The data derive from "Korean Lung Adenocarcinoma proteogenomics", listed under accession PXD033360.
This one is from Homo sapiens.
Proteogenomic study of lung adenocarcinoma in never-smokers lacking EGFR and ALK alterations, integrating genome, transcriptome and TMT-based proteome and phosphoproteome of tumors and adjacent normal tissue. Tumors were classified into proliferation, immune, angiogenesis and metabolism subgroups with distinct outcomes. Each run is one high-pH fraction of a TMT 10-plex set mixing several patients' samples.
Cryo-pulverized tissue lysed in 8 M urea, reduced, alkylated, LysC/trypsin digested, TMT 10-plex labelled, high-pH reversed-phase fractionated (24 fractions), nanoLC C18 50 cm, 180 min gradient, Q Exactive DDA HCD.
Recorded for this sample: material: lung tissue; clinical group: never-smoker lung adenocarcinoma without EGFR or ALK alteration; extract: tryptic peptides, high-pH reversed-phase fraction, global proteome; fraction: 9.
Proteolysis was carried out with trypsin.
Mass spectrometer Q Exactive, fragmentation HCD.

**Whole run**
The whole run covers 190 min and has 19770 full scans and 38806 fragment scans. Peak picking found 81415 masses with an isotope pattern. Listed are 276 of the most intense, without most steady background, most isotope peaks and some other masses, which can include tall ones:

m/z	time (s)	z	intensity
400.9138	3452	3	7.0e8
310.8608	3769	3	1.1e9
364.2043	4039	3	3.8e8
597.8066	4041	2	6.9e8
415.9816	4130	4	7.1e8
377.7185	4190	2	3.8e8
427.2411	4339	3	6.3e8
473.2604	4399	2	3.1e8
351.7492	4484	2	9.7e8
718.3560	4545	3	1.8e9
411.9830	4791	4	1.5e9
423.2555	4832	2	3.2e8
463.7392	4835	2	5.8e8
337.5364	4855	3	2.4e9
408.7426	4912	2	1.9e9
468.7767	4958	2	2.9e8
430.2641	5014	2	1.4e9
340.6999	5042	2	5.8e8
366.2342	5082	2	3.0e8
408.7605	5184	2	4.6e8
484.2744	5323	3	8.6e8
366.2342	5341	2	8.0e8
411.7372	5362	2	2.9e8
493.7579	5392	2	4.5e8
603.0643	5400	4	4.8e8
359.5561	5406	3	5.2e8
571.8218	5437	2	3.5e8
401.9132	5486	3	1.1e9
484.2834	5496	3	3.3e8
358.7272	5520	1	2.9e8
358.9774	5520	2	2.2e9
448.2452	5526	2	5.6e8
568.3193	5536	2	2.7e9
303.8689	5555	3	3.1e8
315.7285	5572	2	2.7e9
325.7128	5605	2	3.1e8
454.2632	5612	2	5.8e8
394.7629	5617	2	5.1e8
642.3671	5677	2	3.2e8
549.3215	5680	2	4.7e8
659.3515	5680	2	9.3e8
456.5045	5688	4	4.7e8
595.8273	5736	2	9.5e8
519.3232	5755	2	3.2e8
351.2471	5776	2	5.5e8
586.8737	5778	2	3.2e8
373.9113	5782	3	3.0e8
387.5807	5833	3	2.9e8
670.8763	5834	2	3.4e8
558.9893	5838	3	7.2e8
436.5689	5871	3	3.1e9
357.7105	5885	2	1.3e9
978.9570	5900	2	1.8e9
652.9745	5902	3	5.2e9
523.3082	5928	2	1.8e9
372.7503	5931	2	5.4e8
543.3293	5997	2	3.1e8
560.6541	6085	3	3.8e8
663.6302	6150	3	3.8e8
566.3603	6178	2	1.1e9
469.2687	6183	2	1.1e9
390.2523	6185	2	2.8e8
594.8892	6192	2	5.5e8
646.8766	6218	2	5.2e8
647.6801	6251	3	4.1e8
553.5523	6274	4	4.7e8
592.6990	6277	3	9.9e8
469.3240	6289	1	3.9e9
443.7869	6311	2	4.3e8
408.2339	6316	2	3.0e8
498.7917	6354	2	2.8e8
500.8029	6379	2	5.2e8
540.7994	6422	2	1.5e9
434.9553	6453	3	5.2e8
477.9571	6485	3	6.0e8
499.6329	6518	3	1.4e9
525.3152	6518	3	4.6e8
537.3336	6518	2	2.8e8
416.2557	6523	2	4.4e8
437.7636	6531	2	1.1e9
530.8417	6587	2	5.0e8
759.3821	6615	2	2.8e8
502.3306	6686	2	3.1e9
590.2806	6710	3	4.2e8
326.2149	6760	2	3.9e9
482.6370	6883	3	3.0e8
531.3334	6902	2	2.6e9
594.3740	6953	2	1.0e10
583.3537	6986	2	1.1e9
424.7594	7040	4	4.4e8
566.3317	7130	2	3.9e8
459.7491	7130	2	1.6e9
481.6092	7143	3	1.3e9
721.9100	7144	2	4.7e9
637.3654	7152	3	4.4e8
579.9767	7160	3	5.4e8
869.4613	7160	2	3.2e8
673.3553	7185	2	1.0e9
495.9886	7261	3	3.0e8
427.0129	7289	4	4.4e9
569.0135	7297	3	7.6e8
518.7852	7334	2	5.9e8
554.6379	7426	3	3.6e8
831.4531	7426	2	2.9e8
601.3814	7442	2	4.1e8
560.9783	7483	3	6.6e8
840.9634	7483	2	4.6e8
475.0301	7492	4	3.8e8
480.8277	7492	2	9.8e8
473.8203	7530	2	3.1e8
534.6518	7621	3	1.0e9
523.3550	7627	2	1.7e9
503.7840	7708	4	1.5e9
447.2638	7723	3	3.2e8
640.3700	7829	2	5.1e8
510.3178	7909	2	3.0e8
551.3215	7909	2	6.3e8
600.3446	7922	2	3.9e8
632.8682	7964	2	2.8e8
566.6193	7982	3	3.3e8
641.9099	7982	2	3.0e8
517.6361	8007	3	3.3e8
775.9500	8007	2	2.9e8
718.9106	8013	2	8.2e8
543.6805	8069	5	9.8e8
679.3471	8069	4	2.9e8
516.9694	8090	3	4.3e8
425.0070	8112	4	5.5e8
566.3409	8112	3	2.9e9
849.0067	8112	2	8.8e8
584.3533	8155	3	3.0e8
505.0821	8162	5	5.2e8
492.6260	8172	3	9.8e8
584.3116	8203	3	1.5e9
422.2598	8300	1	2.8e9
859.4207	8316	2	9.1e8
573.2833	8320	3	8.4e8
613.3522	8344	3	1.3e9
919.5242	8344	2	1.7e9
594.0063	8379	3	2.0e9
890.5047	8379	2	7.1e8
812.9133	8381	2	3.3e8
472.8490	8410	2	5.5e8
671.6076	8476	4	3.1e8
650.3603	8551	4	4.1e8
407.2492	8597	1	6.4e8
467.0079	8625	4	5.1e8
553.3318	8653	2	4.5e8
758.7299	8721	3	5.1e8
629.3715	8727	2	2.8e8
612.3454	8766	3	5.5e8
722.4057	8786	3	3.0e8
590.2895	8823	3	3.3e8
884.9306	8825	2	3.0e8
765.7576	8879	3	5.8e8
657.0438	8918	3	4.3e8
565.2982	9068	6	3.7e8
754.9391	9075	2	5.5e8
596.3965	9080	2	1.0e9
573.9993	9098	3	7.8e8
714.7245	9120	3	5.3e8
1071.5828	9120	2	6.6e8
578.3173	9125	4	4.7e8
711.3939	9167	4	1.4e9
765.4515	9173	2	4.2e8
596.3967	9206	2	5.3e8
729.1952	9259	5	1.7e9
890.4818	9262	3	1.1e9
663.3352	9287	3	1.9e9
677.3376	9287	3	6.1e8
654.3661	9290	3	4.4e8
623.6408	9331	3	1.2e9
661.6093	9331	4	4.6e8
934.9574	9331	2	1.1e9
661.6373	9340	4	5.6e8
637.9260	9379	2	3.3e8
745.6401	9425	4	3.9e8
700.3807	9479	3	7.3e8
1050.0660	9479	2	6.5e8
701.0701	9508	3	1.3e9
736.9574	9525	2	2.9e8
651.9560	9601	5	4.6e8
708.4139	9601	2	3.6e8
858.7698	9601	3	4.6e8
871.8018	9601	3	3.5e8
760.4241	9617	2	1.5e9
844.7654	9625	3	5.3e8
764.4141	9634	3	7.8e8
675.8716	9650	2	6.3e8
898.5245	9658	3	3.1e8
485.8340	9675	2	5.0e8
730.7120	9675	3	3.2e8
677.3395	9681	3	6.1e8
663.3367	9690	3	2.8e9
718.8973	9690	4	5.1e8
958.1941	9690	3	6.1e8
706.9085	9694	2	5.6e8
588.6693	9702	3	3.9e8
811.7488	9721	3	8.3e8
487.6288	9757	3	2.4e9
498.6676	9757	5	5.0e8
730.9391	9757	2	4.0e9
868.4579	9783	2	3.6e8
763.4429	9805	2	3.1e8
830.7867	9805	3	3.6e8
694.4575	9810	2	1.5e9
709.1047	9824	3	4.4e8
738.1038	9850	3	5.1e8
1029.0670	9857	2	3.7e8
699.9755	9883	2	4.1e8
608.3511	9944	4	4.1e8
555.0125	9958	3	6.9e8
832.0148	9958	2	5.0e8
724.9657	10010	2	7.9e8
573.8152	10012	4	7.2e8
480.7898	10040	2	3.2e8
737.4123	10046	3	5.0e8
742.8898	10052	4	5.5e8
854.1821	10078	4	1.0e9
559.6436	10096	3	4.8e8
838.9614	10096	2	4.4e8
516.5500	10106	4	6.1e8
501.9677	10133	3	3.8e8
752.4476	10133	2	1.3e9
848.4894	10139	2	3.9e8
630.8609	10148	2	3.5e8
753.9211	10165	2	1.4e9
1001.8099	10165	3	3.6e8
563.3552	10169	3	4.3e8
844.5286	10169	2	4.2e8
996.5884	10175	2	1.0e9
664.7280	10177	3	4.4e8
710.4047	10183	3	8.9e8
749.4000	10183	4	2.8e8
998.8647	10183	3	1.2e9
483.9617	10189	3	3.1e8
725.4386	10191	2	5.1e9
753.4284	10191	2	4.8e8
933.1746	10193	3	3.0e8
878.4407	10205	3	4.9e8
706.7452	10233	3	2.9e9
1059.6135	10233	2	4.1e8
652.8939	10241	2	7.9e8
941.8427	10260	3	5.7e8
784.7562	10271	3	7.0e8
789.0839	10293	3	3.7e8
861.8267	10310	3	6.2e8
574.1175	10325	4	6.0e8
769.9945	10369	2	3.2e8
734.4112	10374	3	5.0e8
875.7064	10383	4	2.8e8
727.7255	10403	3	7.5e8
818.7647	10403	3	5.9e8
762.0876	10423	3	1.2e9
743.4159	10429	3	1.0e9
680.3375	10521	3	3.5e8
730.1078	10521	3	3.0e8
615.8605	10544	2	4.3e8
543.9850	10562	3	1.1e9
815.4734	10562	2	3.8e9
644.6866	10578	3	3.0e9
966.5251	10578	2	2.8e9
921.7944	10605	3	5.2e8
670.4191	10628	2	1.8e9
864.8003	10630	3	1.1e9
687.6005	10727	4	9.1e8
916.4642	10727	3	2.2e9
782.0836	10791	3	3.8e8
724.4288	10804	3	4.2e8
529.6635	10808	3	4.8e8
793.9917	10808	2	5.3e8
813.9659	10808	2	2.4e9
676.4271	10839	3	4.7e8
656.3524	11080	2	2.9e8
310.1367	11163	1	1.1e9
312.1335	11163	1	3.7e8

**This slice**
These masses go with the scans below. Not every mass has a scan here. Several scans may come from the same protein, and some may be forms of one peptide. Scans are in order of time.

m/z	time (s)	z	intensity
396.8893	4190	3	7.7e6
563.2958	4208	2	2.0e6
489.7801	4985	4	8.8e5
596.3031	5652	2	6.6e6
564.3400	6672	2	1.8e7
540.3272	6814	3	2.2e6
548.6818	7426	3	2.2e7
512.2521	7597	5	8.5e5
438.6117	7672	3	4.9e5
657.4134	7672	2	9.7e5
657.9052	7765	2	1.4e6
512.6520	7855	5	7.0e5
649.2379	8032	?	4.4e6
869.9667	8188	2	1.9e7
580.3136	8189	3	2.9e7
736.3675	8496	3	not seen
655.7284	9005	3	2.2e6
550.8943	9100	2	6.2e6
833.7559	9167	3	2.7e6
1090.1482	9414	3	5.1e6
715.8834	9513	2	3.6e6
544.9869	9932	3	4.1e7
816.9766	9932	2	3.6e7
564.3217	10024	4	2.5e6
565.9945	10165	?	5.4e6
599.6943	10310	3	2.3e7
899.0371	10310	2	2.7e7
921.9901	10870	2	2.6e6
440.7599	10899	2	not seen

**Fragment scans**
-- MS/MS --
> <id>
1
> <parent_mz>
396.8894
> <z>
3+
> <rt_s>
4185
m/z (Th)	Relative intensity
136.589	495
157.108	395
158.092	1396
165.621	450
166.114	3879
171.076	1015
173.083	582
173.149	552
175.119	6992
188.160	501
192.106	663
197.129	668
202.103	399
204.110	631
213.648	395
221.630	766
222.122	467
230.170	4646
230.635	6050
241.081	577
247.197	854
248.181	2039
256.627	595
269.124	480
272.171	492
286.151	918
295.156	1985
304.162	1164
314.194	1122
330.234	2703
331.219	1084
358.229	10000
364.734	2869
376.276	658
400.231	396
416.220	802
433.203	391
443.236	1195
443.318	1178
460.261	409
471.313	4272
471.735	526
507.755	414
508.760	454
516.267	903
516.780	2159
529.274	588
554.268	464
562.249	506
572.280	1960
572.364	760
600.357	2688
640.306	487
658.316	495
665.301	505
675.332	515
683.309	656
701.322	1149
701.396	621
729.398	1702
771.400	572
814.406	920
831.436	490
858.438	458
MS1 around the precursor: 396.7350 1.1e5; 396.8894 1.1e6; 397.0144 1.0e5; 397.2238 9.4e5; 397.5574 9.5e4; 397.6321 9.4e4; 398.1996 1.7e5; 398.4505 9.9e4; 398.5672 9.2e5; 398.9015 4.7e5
Possible peptides:
1. [TMT6plex]-QLEEERR (99%)
Ions assigned: {"y1+": 175.119, "y2+": 331.219, "y2++": 166.114, "y3+": 460.261, "y3++": 230.635, "y4++": 295.156, "y6+": 831.436, "y6++": 416.220, "b1+": 358.229, "b2+": 471.313, "b3+": 600.357, "b4+": 729.398, "b5+": 858.438, "y1-H2O+": 157.108, "y1-NH3+": 158.092, "y2-NH3+": 314.194, "y3-NH3+": 443.236, "y3-H2O++": 221.630, "y3-NH3++": 222.122, "y4-NH3+": 572.280, "y4-H2O++": 286.151, "y5-NH3+": 701.322, "y6-NH3+": 814.406, "a1+": 330.234, "a2+": 443.318, "a3+": 572.364, "whole tag": 230.170}

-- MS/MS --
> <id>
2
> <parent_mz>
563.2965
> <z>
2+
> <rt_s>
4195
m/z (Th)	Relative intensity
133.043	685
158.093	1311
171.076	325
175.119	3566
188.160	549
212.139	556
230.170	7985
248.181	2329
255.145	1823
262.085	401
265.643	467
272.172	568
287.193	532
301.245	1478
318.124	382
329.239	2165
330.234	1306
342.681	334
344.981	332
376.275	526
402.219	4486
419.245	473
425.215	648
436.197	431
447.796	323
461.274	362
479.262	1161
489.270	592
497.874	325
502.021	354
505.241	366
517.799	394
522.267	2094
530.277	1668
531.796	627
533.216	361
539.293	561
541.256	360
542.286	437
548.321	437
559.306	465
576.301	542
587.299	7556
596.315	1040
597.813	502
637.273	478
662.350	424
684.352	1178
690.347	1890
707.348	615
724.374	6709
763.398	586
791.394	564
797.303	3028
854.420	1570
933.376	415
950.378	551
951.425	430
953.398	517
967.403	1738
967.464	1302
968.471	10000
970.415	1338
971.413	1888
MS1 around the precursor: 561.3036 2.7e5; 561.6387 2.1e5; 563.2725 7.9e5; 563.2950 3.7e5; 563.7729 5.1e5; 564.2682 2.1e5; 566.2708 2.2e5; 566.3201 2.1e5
Possible peptides:
1. [TMT6plex]-GDQGPP[Oxidation]GPR (75%)
2. other (25%)
Ions assigned: {"y1+": 175.119, "y2+": 272.172, "y5+": 539.293, "y6+": 596.315, "y7+": 724.374, "b1+": 287.193, "b2+": 402.219, "b3+": 530.277, "b4+": 587.299, "b5+": 684.352, "b7+": 854.420, "y1-NH3+": 158.093, "y2-NH3+": 255.145, "y4-NH3+": 425.215, "y5-NH3+": 522.267, "y7-NH3+": 707.348, "a4+": 559.306, "internal P[Oxidation]G": 171.076, "whole tag": 230.170}

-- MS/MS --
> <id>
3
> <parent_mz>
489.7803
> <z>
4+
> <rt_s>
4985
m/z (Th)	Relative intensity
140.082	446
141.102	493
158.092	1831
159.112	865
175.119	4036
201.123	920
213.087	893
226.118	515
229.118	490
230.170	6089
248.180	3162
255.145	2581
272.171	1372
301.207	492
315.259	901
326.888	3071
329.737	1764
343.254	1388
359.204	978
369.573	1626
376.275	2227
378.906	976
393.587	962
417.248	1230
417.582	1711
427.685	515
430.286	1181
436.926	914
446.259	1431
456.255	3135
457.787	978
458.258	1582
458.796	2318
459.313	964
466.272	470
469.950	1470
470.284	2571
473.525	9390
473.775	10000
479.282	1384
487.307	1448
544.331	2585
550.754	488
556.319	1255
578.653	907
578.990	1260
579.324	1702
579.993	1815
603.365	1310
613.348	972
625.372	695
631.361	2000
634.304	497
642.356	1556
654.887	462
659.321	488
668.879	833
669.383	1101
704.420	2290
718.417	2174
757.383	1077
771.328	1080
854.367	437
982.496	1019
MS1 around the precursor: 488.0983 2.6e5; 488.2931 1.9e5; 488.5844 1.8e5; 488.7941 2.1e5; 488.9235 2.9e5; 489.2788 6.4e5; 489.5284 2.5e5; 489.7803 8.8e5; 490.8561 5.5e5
Possible peptides:
1. [TMT6plex]-AK[TMT6plex]PAM[Oxidation]PQDSVPSPR as its M+1 isotope (80%)
2. [TMT6plex]-AK[TMT6plex]P[Oxidation]AMPQDSVPSPR as its M+1 isotope (5%)
Ions assigned, assuming the first: {"y1+": 175.119, "y2+": 272.171, "y3+": 359.204, "y4+": 456.255, "y6+": 642.356, "y7+": 757.383, "y9+": 982.496, "b1+": 301.207, "b2++": 329.737, "y1-NH3+": 158.092, "y2-NH3+": 255.145, "prec-CH4SO++++": 473.525, "whole tag": 230.170, "prec-CH4SO++++ isotope": 473.775}

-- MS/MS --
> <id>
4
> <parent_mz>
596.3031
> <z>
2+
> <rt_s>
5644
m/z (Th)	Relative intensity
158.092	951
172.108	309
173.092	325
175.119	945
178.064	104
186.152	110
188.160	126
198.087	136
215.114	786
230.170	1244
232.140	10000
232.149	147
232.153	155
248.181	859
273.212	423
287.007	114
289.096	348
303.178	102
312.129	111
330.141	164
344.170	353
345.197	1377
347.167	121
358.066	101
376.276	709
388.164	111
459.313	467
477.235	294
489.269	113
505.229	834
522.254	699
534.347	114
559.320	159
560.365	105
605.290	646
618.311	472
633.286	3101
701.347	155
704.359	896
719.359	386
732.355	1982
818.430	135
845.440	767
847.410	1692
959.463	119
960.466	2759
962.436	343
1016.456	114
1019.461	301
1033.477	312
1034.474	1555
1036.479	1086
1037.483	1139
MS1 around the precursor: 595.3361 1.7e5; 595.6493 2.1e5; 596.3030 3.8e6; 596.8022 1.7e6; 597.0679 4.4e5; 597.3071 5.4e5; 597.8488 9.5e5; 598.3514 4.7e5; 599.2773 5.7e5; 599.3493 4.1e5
Possible peptides:
1. [TMT6plex]-DC[Carbamidomethyl]QVIDGR (99%)
Ions assigned: {"y1+": 175.119, "y2+": 232.140, "y3+": 347.167, "y5+": 559.320, "y7+": 847.410, "b1+": 345.197, "b2+": 505.229, "b3+": 633.286, "b4+": 732.355, "b5+": 845.440, "b6+": 960.466, "y1-NH3+": 158.092, "y2-NH3+": 215.114, "y3-NH3+": 330.141, "a2+": 477.235, "a3+": 605.290, "a4+": 704.359, "internal C[Carbamidomethyl]Q": 289.096, "internal C[Carbamidomethyl]QV": 388.164, "whole tag": 230.170}

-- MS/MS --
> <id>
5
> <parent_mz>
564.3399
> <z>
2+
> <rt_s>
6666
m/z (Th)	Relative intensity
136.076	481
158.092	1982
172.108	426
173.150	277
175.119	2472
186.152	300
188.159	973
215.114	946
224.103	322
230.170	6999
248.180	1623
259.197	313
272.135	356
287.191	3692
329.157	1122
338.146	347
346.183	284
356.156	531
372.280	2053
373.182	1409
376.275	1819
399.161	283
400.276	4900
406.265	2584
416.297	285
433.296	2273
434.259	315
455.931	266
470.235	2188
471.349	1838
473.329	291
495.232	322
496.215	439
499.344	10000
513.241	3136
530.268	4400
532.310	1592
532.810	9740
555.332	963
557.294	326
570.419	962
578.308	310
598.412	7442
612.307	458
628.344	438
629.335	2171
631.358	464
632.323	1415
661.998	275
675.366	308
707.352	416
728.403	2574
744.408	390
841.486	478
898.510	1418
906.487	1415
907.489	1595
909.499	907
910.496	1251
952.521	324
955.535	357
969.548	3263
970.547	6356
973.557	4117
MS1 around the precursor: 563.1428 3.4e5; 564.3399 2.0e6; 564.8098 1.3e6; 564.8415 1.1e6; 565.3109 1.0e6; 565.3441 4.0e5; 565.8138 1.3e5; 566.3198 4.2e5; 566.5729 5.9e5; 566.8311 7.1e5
Possible peptides:
1. [TMT6plex]-GLVVPSGGGR (99%)
Ions assigned: {"y1+": 175.119, "y4+": 346.183, "y6+": 530.268, "y7+": 629.335, "y8+": 728.403, "y9+": 841.486, "b1+": 287.191, "b2+": 400.276, "b3+": 499.344, "b4+": 598.412, "y1-NH3+": 158.092, "y2-NH3+": 215.114, "y3-NH3+": 272.135, "y4-NH3+": 329.157, "y6-NH3+": 513.241, "y7-NH3+": 612.307, "a1+": 259.197, "a2+": 372.280, "a3+": 471.349, "a4+": 570.419, "prec-H2O++": 555.332, "internal PSGGG": 356.156, "whole tag": 230.170}

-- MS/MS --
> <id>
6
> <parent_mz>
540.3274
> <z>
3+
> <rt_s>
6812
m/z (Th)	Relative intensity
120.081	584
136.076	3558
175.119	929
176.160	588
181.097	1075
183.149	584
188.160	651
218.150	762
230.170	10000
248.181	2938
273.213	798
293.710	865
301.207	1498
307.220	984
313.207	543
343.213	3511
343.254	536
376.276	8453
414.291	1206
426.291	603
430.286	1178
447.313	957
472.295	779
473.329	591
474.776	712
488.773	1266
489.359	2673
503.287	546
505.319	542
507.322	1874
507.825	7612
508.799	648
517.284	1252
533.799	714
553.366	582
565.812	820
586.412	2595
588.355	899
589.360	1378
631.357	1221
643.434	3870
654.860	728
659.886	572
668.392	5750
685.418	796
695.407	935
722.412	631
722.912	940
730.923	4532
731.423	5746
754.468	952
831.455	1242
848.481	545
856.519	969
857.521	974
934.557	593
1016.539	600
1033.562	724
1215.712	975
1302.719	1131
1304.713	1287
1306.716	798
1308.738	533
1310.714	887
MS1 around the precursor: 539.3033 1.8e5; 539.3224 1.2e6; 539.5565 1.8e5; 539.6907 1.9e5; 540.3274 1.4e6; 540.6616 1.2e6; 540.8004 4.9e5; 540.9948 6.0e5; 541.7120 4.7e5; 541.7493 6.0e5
Possible peptides:
1. [TMT6plex]-AIRDYQGPLK[TMT6plex] (99%)
Ions assigned: {"y1+": 376.276, "y2+": 489.359, "y3+": 586.412, "y3++": 293.710, "y4+": 643.434, "y6+": 934.557, "y9++": 659.886, "b1+": 301.207, "b2+": 414.291, "b4+": 685.418, "b4++": 343.213, "b5+": 848.481, "b6++": 488.773, "b7+": 1033.562, "b7++": 517.284, "b8++": 565.812, "y5-NH3+": 754.468, "b3-NH3+": 553.366, "b4-NH3+": 668.392, "b5-NH3+": 831.455, "b7-NH3+": 1016.539, "a1+": 273.213, "immonium Y": 136.076, "whole tag": 230.170}

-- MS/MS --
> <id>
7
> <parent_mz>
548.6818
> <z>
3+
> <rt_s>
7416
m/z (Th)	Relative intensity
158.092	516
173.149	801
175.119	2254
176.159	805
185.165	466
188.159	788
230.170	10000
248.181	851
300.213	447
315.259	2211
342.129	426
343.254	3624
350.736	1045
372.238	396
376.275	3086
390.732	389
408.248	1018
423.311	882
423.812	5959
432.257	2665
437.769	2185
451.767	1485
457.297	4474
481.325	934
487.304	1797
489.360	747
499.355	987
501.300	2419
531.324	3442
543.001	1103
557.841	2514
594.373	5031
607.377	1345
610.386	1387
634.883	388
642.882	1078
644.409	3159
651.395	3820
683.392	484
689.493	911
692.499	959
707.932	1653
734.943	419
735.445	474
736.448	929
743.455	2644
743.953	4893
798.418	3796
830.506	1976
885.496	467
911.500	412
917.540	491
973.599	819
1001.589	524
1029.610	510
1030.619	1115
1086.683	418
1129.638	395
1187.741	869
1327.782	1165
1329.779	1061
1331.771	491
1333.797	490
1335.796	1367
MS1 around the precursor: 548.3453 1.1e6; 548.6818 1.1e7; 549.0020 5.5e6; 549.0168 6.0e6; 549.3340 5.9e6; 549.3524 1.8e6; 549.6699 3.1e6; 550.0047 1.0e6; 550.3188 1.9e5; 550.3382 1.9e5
Possible peptides:
1. [TMT6plex]-LNPEDIK[TMT6plex]K[TMT6plex] (99%)
Ions assigned: {"y1+": 376.275, "y3++": 423.812, "y4++": 481.325, "y6+": 1187.741, "y6++": 594.373, "y7++": 651.395, "b1+": 343.254, "b2+": 457.297, "b4+": 683.392, "b5+": 798.418, "b6+": 911.500, "b7++": 634.883, "y7-NH3++": 642.882, "a1+": 315.259, "prec-NH3+++": 543.001, "internal PED": 342.129, "whole tag": 230.170}
Further peaks fit a co-eluting peptide: [TMT6plex]-RLQTSSVLVSGLR (3+), giving y1+ 175.119, y4+ 432.257, b2+ 499.355, y5+ 531.324, y6+ 644.409, y8+ 830.506, y9+ 917.540, b7+ 1001.589

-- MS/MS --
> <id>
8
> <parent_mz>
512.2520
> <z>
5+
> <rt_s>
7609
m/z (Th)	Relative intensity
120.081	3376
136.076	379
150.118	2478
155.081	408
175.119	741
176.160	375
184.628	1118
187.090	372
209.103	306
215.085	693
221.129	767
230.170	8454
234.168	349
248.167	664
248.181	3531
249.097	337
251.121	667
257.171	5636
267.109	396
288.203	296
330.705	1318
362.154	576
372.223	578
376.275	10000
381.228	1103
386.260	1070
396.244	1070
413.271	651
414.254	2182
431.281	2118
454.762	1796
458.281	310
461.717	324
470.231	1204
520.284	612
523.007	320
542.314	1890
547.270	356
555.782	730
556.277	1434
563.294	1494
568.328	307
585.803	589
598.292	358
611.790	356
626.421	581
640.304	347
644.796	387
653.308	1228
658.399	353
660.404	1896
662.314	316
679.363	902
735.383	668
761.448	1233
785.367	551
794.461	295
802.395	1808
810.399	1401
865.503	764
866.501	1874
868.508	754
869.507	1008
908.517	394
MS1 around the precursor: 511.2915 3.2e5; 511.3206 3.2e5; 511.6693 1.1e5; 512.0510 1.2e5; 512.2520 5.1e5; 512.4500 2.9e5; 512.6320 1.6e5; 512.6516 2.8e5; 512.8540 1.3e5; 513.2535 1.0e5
Possible peptides:
1. [TMT6plex]-PSQMEHAM[Oxidation]ETMMFTFHK[TMT6plex] (80%)
2. [TMT6plex]-PSQMEHAMETM[Oxidation]MFTFHK[TMT6plex] (10%)
Ions assigned, assuming the first: {"y1+": 376.275, "y2++": 257.171, "y3+": 660.404, "y3++": 330.705, "y4+": 761.448, "y4++": 381.228, "y5+": 908.517, "y5++": 454.762, "y6++": 520.284, "y7++": 585.803, "b2+": 414.254, "b3+": 542.314, "b5+": 802.395, "b6++": 470.231, "y4-H2O++": 372.223, "b2-H2O+": 396.244, "b5-NH3+": 785.367, "b6-NH3++": 461.717, "a2+": 386.260, "internal HA": 209.103, "internal EH-H2O": 249.097, "internal EH": 267.109, "immonium F": 120.081, "whole tag": 230.170}

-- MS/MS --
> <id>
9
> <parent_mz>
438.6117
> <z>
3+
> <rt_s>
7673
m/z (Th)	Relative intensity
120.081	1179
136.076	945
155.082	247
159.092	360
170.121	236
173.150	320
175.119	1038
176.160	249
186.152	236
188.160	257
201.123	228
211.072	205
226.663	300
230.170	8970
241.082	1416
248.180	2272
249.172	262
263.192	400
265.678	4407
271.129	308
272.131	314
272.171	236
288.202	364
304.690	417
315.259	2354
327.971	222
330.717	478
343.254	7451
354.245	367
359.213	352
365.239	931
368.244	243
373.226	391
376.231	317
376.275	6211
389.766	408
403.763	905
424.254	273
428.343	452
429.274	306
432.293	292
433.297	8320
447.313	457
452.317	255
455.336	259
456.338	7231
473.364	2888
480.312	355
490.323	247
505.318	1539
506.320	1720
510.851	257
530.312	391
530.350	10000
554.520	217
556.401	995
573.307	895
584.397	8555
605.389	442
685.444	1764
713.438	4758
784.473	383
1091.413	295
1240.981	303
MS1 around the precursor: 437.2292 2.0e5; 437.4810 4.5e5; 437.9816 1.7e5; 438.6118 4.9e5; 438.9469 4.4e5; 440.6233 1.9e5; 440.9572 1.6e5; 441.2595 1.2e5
Possible peptides:
1. [TMT6plex]-LLQEAPGK[TMT6plex] (99%)
Ions assigned: {"y1+": 376.275, "y2+": 433.297, "y3+": 530.350, "y3++": 265.678, "b1+": 343.254, "b2+": 456.338, "b3+": 584.397, "b4+": 713.438, "b5+": 784.473, "a1+": 315.259, "a2+": 428.343, "a3+": 556.401, "a4+": 685.444, "internal PG": 155.082, "whole tag": 230.170}

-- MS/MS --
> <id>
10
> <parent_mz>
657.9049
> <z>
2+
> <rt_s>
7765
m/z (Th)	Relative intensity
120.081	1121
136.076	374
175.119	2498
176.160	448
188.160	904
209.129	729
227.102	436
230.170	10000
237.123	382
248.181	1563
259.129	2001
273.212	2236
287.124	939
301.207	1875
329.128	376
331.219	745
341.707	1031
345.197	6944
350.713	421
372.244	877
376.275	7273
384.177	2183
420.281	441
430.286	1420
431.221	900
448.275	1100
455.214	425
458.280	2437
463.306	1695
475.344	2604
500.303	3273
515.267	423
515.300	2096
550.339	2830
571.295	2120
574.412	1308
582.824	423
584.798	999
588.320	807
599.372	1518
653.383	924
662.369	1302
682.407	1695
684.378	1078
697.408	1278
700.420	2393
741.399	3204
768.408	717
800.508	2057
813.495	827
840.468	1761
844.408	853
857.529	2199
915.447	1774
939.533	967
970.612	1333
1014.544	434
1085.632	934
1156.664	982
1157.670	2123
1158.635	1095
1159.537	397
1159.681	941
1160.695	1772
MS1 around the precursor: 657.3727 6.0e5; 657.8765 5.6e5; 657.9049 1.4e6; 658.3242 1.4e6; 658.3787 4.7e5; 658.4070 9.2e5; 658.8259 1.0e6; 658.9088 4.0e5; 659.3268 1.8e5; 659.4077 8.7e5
Possible peptides:
1. [TMT6plex]-DIGPEVVK[TMT6plex] (99%)
Ions assigned: {"y1+": 376.275, "y2+": 475.344, "y3+": 574.412, "y5+": 800.508, "y6+": 857.529, "y7+": 970.612, "b1+": 345.197, "b2+": 458.280, "b3+": 515.300, "b5+": 741.399, "b6+": 840.468, "b7+": 939.533, "a2+": 430.286, "whole tag": 230.170}

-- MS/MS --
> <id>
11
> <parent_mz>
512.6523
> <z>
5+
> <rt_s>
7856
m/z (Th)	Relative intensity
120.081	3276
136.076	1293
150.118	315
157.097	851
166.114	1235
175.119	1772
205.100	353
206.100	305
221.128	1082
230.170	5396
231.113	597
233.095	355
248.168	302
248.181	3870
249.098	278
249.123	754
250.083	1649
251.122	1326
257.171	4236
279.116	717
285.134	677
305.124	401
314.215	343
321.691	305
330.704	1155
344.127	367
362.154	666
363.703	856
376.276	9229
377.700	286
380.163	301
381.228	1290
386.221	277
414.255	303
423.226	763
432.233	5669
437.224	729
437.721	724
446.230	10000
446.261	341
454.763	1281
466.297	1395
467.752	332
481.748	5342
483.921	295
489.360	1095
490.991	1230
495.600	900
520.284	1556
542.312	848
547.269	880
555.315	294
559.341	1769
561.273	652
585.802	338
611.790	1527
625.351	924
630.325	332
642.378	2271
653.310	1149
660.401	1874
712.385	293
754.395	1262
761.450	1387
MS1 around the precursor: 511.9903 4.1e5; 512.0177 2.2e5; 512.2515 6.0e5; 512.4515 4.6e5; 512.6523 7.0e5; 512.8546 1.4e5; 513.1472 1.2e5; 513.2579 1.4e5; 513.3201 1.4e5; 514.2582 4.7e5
Possible peptides:
1. [TMT6plex]-PSQM[Oxidation]EHAMETMMFTFHK[TMT6plex] as its M+2 isotope (65%)
2. [TMT6plex]-PSQMEHAM[Oxidation]ETMMFTFHK[TMT6plex] as its M+2 isotope (20%)
3. other (15%)
Ions assigned, assuming the first: {"y1+": 376.276, "y2++": 257.171, "y3+": 660.401, "y3++": 330.704, "y4+": 761.450, "y4++": 381.228, "y5++": 454.763, "y6++": 520.284, "y7++": 585.802, "b2+": 414.255, "b3+": 542.312, "b4-CH4SO+": 625.351, "b5-CH4SO+": 754.395, "internal MFT-H2O": 362.154, "internal MFT": 380.163, "immonium F": 120.081, "whole tag": 230.170}

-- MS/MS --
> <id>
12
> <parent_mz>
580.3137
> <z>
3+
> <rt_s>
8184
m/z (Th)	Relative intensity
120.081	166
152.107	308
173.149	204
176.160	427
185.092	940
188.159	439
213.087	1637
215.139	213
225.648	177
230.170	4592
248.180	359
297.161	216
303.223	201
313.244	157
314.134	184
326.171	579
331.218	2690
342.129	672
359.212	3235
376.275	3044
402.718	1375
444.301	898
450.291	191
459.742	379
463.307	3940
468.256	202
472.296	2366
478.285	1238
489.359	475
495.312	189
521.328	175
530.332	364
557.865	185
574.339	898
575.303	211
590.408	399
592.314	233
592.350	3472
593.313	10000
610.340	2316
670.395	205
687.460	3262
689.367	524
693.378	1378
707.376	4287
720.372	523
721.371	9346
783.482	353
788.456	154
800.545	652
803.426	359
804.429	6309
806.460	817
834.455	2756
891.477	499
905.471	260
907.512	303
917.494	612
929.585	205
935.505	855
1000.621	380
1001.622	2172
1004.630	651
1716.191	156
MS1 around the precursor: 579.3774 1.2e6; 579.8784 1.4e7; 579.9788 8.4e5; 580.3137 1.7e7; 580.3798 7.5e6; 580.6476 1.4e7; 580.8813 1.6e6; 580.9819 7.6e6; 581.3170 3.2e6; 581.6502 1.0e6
Possible peptides:
1. [TMT6plex]-TFDQLTPDESK[TMT6plex] (99%)
Ions assigned: {"y1+": 376.275, "y2+": 463.307, "y3+": 592.350, "y4+": 707.376, "y5+": 804.429, "y5++": 402.718, "y6+": 905.471, "b1+": 331.218, "b2+": 478.285, "b3+": 593.313, "b4+": 721.371, "b5+": 834.455, "b6+": 935.505, "y3-H2O+": 574.339, "y4-H2O+": 689.367, "b3-H2O+": 575.303, "b6-H2O+": 917.494, "a1+": 303.223, "a2+": 450.291, "a4+": 693.378, "a5+": 806.460, "a6+": 907.512, "internal PD-CO": 185.092, "internal PD": 213.087, "internal LT": 215.139, "internal TPD": 314.134, "internal PDE": 342.129, "immonium F": 120.081, "whole tag": 230.170}

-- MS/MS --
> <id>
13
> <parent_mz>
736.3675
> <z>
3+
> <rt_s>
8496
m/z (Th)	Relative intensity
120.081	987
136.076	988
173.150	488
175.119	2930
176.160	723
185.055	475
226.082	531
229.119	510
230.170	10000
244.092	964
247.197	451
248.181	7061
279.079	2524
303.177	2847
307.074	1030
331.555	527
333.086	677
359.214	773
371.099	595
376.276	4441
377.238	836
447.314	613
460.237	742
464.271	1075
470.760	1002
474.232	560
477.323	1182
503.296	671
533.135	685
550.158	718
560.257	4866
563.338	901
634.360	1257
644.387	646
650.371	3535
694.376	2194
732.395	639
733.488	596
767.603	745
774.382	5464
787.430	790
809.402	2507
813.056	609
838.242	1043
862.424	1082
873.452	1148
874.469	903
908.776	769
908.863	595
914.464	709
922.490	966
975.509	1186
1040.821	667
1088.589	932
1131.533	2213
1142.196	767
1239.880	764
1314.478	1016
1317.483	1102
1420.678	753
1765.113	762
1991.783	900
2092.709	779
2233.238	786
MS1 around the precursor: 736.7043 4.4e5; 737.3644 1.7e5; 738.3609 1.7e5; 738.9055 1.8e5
Possible peptides:
1. [TMT6plex]-SFVSHC[Carbamidomethyl]GDLLTEEVTQR (98%)
Ions assigned: {"y1+": 175.119, "y2+": 303.177, "y4+": 503.296, "y7+": 862.424, "y8+": 975.509, "y9+": 1088.589, "y12+": 1420.678, "b2+": 464.271, "b3+": 563.338, "b4+": 650.371, "b5+": 787.430, "b6++": 474.232, "b8++": 560.257, "internal C[Carbamidomethyl]GD": 333.086, "immonium F": 120.081, "whole tag": 230.170}

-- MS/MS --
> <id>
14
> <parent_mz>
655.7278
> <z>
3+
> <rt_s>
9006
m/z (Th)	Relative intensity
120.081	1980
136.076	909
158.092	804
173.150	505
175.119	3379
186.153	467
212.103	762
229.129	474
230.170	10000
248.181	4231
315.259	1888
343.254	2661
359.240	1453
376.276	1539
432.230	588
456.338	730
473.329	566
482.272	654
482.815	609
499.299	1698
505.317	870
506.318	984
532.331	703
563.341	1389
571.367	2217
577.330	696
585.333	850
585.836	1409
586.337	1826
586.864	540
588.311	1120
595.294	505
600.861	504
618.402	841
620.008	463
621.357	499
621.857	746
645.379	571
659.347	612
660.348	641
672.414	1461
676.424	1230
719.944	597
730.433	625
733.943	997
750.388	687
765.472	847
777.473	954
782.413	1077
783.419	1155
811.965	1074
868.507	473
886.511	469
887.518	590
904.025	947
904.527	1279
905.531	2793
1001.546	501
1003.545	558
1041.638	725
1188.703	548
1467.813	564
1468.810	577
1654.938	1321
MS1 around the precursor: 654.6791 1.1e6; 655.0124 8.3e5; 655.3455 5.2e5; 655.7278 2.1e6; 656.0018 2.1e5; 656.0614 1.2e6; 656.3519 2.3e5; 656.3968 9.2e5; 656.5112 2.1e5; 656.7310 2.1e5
Possible peptides:
1. [TMT6plex]-IYGLTFGQK[TMT6plex]PNLR (99%)
Ions assigned: {"y1+": 175.119, "y4+": 499.299, "y7+": 1041.638, "y8+": 1188.703, "y9++": 645.379, "y11++": 730.433, "y12++": 811.965, "b1+": 343.254, "b2+": 506.318, "b3+": 563.341, "b4+": 676.424, "b5+": 777.473, "b9++": 733.943, "y1-NH3+": 158.092, "y4-NH3+": 482.272, "y8-NH3++": 586.337, "b12-NH3++": 887.518, "a1+": 315.259, "immonium F": 120.081, "immonium Y": 136.076, "whole tag": 230.170}

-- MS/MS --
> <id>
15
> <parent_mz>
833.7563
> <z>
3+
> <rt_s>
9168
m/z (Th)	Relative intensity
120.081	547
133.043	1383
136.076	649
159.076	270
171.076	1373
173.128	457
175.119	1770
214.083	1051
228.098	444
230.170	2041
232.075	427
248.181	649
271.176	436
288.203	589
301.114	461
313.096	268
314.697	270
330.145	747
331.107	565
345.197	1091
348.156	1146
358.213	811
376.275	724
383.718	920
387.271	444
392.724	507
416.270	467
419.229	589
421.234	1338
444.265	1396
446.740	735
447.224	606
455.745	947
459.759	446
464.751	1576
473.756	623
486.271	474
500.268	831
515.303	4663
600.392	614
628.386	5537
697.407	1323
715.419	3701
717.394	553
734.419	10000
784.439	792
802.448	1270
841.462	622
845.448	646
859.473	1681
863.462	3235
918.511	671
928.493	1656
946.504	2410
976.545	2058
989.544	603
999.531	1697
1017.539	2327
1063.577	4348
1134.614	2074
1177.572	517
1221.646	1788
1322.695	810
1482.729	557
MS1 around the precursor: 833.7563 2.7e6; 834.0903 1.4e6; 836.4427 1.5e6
Possible peptides:
1. [TMT6plex]-DVALSSGSAC[Carbamidomethyl]TSASLEPSYVLR (99%)
Ions assigned: {"y1+": 175.119, "y2+": 288.203, "y3+": 387.271, "y6+": 734.419, "y7+": 863.462, "y8+": 976.545, "y9+": 1063.577, "y10+": 1134.614, "y11+": 1221.646, "y12+": 1322.695, "y13+": 1482.729, "b1+": 345.197, "b2+": 444.265, "b3+": 515.303, "b4+": 628.386, "b5+": 715.419, "b6+": 802.448, "b7+": 859.473, "b8+": 946.504, "b9+": 1017.539, "b10+": 1177.572, "y2-NH3+": 271.176, "y6-NH3+": 717.394, "y7-H2O+": 845.448, "b5-H2O+": 697.407, "b6-H2O+": 784.439, "b7-H2O+": 841.462, "b8-H2O+": 928.493, "b9-H2O+": 999.531, "a2+": 416.270, "a4+": 600.392, "a8+": 918.511, "a9+": 989.544, "internal SA": 159.076, "internal AC[Carbamidomethyl]": 232.075, "internal PSY-H2O": 330.145, "internal PSY": 348.156, "internal PSYV": 447.224, "immonium C(cam)": 133.043, "immonium Y": 136.076, "whole tag": 230.170}

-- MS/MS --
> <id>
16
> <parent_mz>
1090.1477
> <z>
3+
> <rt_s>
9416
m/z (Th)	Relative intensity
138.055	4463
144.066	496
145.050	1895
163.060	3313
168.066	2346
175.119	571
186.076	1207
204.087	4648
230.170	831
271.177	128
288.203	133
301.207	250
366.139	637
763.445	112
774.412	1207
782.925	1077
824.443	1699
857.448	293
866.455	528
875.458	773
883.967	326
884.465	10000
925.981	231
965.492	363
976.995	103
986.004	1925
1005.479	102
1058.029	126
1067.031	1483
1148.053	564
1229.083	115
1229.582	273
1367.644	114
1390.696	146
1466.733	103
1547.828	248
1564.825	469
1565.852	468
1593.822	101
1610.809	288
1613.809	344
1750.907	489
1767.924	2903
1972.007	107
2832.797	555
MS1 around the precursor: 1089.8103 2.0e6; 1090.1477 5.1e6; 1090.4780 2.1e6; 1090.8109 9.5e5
Possible peptides:
1. [TMT6plex]-AN[Glycan:HexNAc2Hex8]NSWFQSILR as its M+1 isotope (90%)
Ions assigned: {"y1+": 175.119, "y2+": 288.203, "y6+": 763.445, "b1+": 301.207, "y2-NH3+": 271.177, "oxonium HexNAc fragment": 138.055, "oxonium HexNAc fragment": 144.066, "oxonium HexNAc-2H2O": 168.066, "oxonium HexNAc-H2O": 186.076, "oxonium HexNAc": 204.087, "oxonium HexHexNAc": 366.139, "Y0++": 782.925, "Y1++": 884.465, "Y2++": 986.004, "Y3++": 1067.031, "Y4++": 1148.053, "Y5++": 1229.083, "Y0+": 1564.825, "Y1+": 1767.924, "whole tag": 230.170, "Y5++ isotope": 1229.582}

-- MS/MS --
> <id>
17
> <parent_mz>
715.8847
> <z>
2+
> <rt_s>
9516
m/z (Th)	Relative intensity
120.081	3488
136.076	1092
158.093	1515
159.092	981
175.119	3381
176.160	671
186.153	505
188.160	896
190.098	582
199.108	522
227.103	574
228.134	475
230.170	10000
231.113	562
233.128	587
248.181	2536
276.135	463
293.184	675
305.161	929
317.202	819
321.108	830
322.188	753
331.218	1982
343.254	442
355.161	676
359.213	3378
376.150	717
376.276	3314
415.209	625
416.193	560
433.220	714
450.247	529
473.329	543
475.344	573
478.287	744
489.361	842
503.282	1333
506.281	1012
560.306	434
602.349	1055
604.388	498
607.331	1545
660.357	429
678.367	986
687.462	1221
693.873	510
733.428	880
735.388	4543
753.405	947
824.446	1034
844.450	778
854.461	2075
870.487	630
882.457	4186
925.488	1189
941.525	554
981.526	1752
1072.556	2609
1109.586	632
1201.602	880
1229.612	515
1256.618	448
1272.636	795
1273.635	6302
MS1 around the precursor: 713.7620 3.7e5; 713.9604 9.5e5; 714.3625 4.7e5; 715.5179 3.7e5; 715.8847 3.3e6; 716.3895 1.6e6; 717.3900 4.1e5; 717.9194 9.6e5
Possible peptides:
1. [TMT6plex]-EFTAGFVQFR (99%)
Ions assigned: {"y1+": 175.119, "y2+": 322.188, "y3+": 450.247, "y6+": 753.405, "y7+": 824.446, "y8+": 925.488, "y9+": 1072.556, "b1+": 359.213, "b2+": 506.281, "b3+": 607.331, "b4+": 678.367, "b5+": 735.388, "b6+": 882.457, "b7+": 981.526, "b8+": 1109.586, "y1-NH3+": 158.093, "y2-NH3+": 305.161, "y3-NH3+": 433.220, "b4-H2O+": 660.357, "a1+": 331.218, "a2+": 478.287, "a6+": 854.461, "internal VQ": 228.134, "internal QF": 276.135, "immonium F": 120.081, "whole tag": 230.170}

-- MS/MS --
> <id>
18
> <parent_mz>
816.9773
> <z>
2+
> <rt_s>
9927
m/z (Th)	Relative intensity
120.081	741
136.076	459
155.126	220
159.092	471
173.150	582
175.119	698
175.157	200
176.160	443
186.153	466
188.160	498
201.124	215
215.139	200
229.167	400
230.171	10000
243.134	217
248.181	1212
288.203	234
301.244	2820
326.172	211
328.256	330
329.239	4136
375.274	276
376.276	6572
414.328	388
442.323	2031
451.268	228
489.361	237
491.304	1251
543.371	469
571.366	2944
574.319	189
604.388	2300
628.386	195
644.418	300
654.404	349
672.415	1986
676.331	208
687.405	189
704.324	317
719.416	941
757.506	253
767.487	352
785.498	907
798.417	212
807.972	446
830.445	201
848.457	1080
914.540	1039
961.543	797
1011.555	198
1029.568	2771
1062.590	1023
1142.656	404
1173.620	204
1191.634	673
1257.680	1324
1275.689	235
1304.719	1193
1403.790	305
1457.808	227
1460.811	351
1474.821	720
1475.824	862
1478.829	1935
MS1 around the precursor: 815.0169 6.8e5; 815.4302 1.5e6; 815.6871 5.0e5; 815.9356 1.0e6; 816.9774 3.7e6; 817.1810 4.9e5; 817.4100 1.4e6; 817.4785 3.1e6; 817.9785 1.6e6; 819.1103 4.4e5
Possible peptides:
1. [TMT6plex]-VLETLEDIDK[TMT6plex] (99%)
Ions assigned: {"y1+": 376.276, "y2+": 491.304, "y3+": 604.388, "y4+": 719.416, "y5+": 848.457, "y6+": 961.543, "y7+": 1062.590, "y8+": 1191.634, "y9+": 1304.719, "b1+": 329.239, "b2+": 442.323, "b3+": 571.366, "b4+": 672.415, "b5+": 785.498, "b6+": 914.540, "b7+": 1029.568, "b8+": 1142.656, "b9+": 1257.680, "y5-H2O+": 830.445, "y8-H2O+": 1173.620, "b4-H2O+": 654.404, "b5-H2O+": 767.487, "b7-H2O+": 1011.555, "a1+": 301.244, "a2+": 414.328, "a3+": 543.371, "a4+": 644.418, "a5+": 757.506, "prec-H2O++": 807.972, "internal TL": 215.139, "internal LE": 243.134, "whole tag": 230.171}

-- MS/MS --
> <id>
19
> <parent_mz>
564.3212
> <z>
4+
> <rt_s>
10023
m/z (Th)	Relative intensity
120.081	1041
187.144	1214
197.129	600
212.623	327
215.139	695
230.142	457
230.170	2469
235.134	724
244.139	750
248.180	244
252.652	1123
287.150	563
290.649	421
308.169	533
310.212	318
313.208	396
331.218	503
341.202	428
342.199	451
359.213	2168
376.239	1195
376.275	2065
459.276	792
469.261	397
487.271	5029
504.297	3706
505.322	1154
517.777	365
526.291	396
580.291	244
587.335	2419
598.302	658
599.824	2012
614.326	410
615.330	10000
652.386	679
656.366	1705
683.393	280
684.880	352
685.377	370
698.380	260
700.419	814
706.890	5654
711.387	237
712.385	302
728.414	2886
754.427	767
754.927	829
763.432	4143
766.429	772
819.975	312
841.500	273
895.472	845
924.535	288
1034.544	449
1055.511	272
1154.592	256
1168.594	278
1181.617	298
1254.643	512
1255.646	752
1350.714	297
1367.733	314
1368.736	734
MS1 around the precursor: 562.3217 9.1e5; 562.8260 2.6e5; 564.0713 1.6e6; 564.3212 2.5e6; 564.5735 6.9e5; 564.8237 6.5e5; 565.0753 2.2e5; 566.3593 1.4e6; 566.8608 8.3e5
Possible peptides:
1. [TMT6plex]-EQQILTLFRENFEK[TMT6plex] as its M+1 isotope (99%)
Ions assigned: {"y1+": 376.275, "y2+": 505.322, "y3+": 652.386, "y4+": 766.429, "y5+": 895.472, "y6++": 526.291, "y7++": 599.824, "y8++": 656.366, "y9++": 706.890, "y10++": 763.432, "y11++": 819.975, "b1+": 359.213, "b2+": 487.271, "b3+": 615.330, "b4+": 728.414, "b5+": 841.500, "y6-NH3+": 1034.544, "y6-NH3++": 517.777, "y7-NH3+": 1181.617, "y9-NH3++": 698.380, "y10-H2O++": 754.427, "b2-H2O+": 469.261, "b3-NH3+": 598.302, "b4-NH3+": 711.387, "b6-H2O+": 924.535, "a1+": 331.218, "a2+": 459.276, "a3+": 587.335, "a4+": 700.419, "internal LT-CO": 187.144, "internal LT-H2O": 197.129, "internal LT": 215.139, "immonium F": 120.081, "whole tag": 230.170, "b4-NH3+ isotope": 712.385, "y10-H2O++ isotope": 754.927}

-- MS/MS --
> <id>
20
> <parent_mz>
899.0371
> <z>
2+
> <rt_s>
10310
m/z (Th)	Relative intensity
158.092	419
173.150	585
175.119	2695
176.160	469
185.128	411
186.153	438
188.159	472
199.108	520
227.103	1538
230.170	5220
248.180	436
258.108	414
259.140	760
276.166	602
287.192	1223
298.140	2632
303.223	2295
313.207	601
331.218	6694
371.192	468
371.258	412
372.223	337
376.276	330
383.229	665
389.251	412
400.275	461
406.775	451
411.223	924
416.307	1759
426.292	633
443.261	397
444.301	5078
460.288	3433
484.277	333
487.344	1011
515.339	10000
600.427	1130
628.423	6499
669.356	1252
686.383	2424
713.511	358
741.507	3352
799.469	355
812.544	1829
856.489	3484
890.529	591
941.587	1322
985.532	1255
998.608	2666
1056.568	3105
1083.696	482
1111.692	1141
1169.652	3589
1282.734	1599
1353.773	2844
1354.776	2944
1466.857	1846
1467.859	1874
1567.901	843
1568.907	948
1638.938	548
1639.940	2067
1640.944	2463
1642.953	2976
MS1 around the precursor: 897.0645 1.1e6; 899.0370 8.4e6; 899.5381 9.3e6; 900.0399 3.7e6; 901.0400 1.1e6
Possible peptides:
1. [TMT6plex]-TIAIIAEGIPEALTR (99%)
Ions assigned: {"y1+": 175.119, "y2+": 276.166, "y3+": 389.251, "y4+": 460.288, "y6+": 686.383, "y7+": 799.469, "y8+": 856.489, "y9+": 985.532, "y10+": 1056.568, "y11+": 1169.652, "y12+": 1282.734, "y13+": 1353.773, "y14+": 1466.857, "b1+": 331.218, "b2+": 444.301, "b3+": 515.339, "b4+": 628.423, "b5+": 741.507, "b6+": 812.544, "b7+": 941.587, "b8+": 998.608, "b9+": 1111.692, "y1-NH3+": 158.092, "y2-NH3+": 259.140, "y3-NH3+": 372.223, "y4-NH3+": 443.261, "y6-NH3+": 669.356, "b2-H2O+": 426.292, "a1+": 303.223, "a2+": 416.307, "a3+": 487.344, "a4+": 600.427, "a5+": 713.511, "a9+": 1083.696, "prec-NH3++": 890.529, "internal IA": 185.128, "internal PE-CO": 199.108, "internal PE": 227.103, "internal AEG": 258.108, "internal PEA": 298.140, "internal IAEG": 371.192, "internal IPEA": 411.223, "whole tag": 230.170, "y13+ isotope": 1354.776, "y14+ isotope": 1467.859}

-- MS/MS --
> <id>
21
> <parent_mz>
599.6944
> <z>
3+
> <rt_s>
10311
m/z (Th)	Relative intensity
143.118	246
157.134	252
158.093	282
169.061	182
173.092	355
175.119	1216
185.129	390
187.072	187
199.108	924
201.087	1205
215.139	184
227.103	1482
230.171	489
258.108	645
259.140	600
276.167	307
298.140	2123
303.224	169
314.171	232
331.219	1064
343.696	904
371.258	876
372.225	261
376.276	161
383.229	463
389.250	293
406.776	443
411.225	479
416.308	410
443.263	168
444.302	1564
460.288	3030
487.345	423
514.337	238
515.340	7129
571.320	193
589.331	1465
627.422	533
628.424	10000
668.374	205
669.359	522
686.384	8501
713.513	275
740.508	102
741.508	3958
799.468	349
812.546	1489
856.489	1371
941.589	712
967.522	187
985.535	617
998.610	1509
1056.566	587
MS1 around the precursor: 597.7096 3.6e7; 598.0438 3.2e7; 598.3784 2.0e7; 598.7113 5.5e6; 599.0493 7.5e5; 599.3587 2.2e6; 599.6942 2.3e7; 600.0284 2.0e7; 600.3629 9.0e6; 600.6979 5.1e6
The same neutral mass as scan 20, in a different charge state and at about the same time. Recurring here: that scan's y2+, y3+, y4+, y6+, y7+, y8+, y9+ and y10+.
Possible peptides:
1. [TMT6plex]-TIAIIAEGIPEALTR (99%)
Ions assigned: {"y1+": 175.119, "y2+": 276.167, "y3+": 389.250, "y4+": 460.288, "y5+": 589.331, "y6+": 686.384, "y6++": 343.696, "y7+": 799.468, "y8+": 856.489, "y9+": 985.535, "y10+": 1056.566, "b1+": 331.219, "b2+": 444.302, "b3+": 515.340, "b4+": 628.424, "b5+": 741.508, "b6+": 812.546, "b7+": 941.589, "b8+": 998.610, "y1-NH3+": 158.093, "y2-NH3+": 259.140, "y3-NH3+": 372.225, "y4-NH3+": 443.263, "y5-H2O+": 571.320, "y6-H2O+": 668.374, "y6-NH3+": 669.359, "y9-H2O+": 967.522, "a1+": 303.224, "a2+": 416.308, "a3+": 487.345, "a5+": 713.513, "internal IA-CO": 157.134, "internal EG-H2O": 169.061, "internal AE-CO": 173.092, "internal IA": 185.129, "internal EG": 187.072, "internal PE-CO": 199.108, "internal AE": 201.087, "internal LT": 215.139, "internal PE": 227.103, "internal AEG": 258.108, "internal PEA": 298.140, "internal IAE": 314.171, "internal IPEA": 411.225, "whole tag": 230.171}

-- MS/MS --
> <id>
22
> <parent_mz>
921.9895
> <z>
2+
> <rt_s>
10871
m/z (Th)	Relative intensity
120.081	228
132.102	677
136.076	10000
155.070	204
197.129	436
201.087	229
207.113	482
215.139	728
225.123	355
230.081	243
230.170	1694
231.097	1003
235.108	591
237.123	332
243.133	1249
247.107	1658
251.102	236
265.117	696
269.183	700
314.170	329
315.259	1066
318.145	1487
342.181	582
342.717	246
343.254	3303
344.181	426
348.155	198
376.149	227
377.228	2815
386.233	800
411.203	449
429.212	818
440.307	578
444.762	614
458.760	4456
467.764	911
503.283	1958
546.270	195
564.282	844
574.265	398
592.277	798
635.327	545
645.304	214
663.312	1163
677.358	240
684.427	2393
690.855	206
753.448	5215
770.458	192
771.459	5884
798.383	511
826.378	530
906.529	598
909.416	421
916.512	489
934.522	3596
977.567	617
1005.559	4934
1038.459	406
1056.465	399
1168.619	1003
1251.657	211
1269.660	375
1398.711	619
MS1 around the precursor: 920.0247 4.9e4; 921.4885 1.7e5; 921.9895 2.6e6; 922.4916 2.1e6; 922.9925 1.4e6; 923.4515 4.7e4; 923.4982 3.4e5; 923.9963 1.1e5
Possible peptides:
1. [TMT6plex]-LPPFSYAYTELEAI (98%)
Ions assigned: {"y1+": 132.102, "b1+": 343.254, "b2+": 440.307, "b4+": 684.427, "b5+": 771.459, "b6+": 934.522, "b7+": 1005.559, "b8+": 1168.619, "b9+": 1269.660, "b10+": 1398.711, "y3-H2O+": 314.170, "b5-H2O+": 753.448, "b6-H2O+": 916.512, "b9-H2O+": 1251.657, "a1+": 315.259, "a6+": 906.529, "a7+": 977.567, "internal EA": 201.087, "internal FS-CO": 207.113, "internal EL-CO": 215.139, "internal EL-H2O": 225.123, "internal TE": 231.097, "internal FS": 235.108, "internal YT-CO": 237.123, "internal EL": 243.133, "internal YT-H2O": 247.107, "internal SY": 251.102, "internal YT": 265.117, "internal PPF": 342.181, "internal TEL": 344.181, "internal PPFS": 429.212, "internal PPFSY": 592.277, "internal PPFSYA": 663.312, "immonium F": 120.081, "immonium Y": 136.076, "whole tag": 230.170}

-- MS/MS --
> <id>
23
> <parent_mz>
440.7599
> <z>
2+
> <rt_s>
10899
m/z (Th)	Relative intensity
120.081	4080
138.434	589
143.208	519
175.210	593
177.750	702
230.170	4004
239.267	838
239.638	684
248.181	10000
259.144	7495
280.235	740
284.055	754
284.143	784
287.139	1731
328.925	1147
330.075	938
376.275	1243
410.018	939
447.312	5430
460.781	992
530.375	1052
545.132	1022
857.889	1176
Possible peptides: unassigned

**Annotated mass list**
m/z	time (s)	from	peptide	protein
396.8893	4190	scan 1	[TMT6plex]-QLEEERR	CLIP2 (or a close relative)
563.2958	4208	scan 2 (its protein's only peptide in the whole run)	[TMT6plex]-GDQGPP[Oxidation]GPR (uncertain)	COL17A1, if the peptide is right (rests on one peptide)
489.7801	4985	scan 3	[TMT6plex]-AK[TMT6plex]PAM[Oxidation]PQDSVPSPR as its M+1 isotope (site uncertain)	ACLY
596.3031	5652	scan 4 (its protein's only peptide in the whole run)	[TMT6plex]-DC[Carbamidomethyl]QVIDGR	TPPP (rests on one peptide)
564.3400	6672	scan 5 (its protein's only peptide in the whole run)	[TMT6plex]-GLVVPSGGGR	NUP50 (rests on one peptide)
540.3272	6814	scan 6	[TMT6plex]-AIRDYQGPLK[TMT6plex]	ACLY
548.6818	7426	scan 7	[TMT6plex]-LNPEDIK[TMT6plex]K[TMT6plex]	ACLY
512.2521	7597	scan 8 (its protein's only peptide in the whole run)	[TMT6plex]-PSQMEHAM[Oxidation]ETMMFTFHK[TMT6plex] (site uncertain)	S100A10 (rests on one peptide)
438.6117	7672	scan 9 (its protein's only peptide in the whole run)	[TMT6plex]-LLQEAPGK[TMT6plex]	POLRMT (rests on one peptide)
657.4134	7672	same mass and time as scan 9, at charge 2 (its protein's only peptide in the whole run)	[TMT6plex]-LLQEAPGK[TMT6plex]	POLRMT (rests on one peptide)
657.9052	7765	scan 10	[TMT6plex]-DIGPEVVK[TMT6plex]	HSD17B4
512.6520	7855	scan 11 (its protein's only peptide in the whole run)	[TMT6plex]-PSQM[Oxidation]EHAMETMMFTFHK[TMT6plex] as its M+2 isotope (site uncertain)	S100A10 (rests on one peptide)
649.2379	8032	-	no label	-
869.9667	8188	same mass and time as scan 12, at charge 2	[TMT6plex]-TFDQLTPDESK[TMT6plex]	RCN1
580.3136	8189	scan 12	[TMT6plex]-TFDQLTPDESK[TMT6plex]	RCN1
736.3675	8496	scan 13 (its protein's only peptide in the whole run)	[TMT6plex]-SFVSHC[Carbamidomethyl]GDLLTEEVTQR	HEATR5A (rests on one peptide)
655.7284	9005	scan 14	[TMT6plex]-IYGLTFGQK[TMT6plex]PNLR	PODN
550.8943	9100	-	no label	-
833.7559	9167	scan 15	[TMT6plex]-DVALSSGSAC[Carbamidomethyl]TSASLEPSYVLR	NFS1
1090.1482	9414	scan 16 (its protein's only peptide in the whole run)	[TMT6plex]-AN[Glycan:HexNAc2Hex8]NSWFQSILR as its M+1 isotope	NCSTN (rests on one peptide)
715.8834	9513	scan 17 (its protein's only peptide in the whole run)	[TMT6plex]-EFTAGFVQFR	ITLN1 (rests on one peptide)
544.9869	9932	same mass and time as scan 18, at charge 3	[TMT6plex]-VLETLEDIDK[TMT6plex]	RCN1
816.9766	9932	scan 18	[TMT6plex]-VLETLEDIDK[TMT6plex]	RCN1
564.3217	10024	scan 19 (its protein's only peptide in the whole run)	[TMT6plex]-EQQILTLFRENFEK[TMT6plex] as its M+1 isotope	LACTB2 (rests on one peptide)
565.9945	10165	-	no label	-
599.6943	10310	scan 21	[TMT6plex]-TIAIIAEGIPEALTR	ACLY
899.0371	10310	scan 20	[TMT6plex]-TIAIIAEGIPEALTR	ACLY
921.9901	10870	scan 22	[TMT6plex]-LPPFSYAYTELEAI	HSD17B4
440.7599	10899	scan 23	no label	-

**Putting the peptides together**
- Scans 3, 6, 7, 20 and 21: 4 peptides of ATP-citrate synthase (ACLY, P53396). These scans cover residues 160-167, 360-369, 470-483 and 593-607 of its 1101 residues.
- Scans 10 and 22: 2 peptides of Peroxisomal multifunctional enzyme type 2 (HSD17B4, P51659). These scans cover residues 332-345 and 637-644 of its 736 residues.
- Scans 12 and 18: 2 peptides of Reticulocalbin-1 (RCN1, Q15293). These scans cover residues 71-81 and 208-217 of its 331 residues.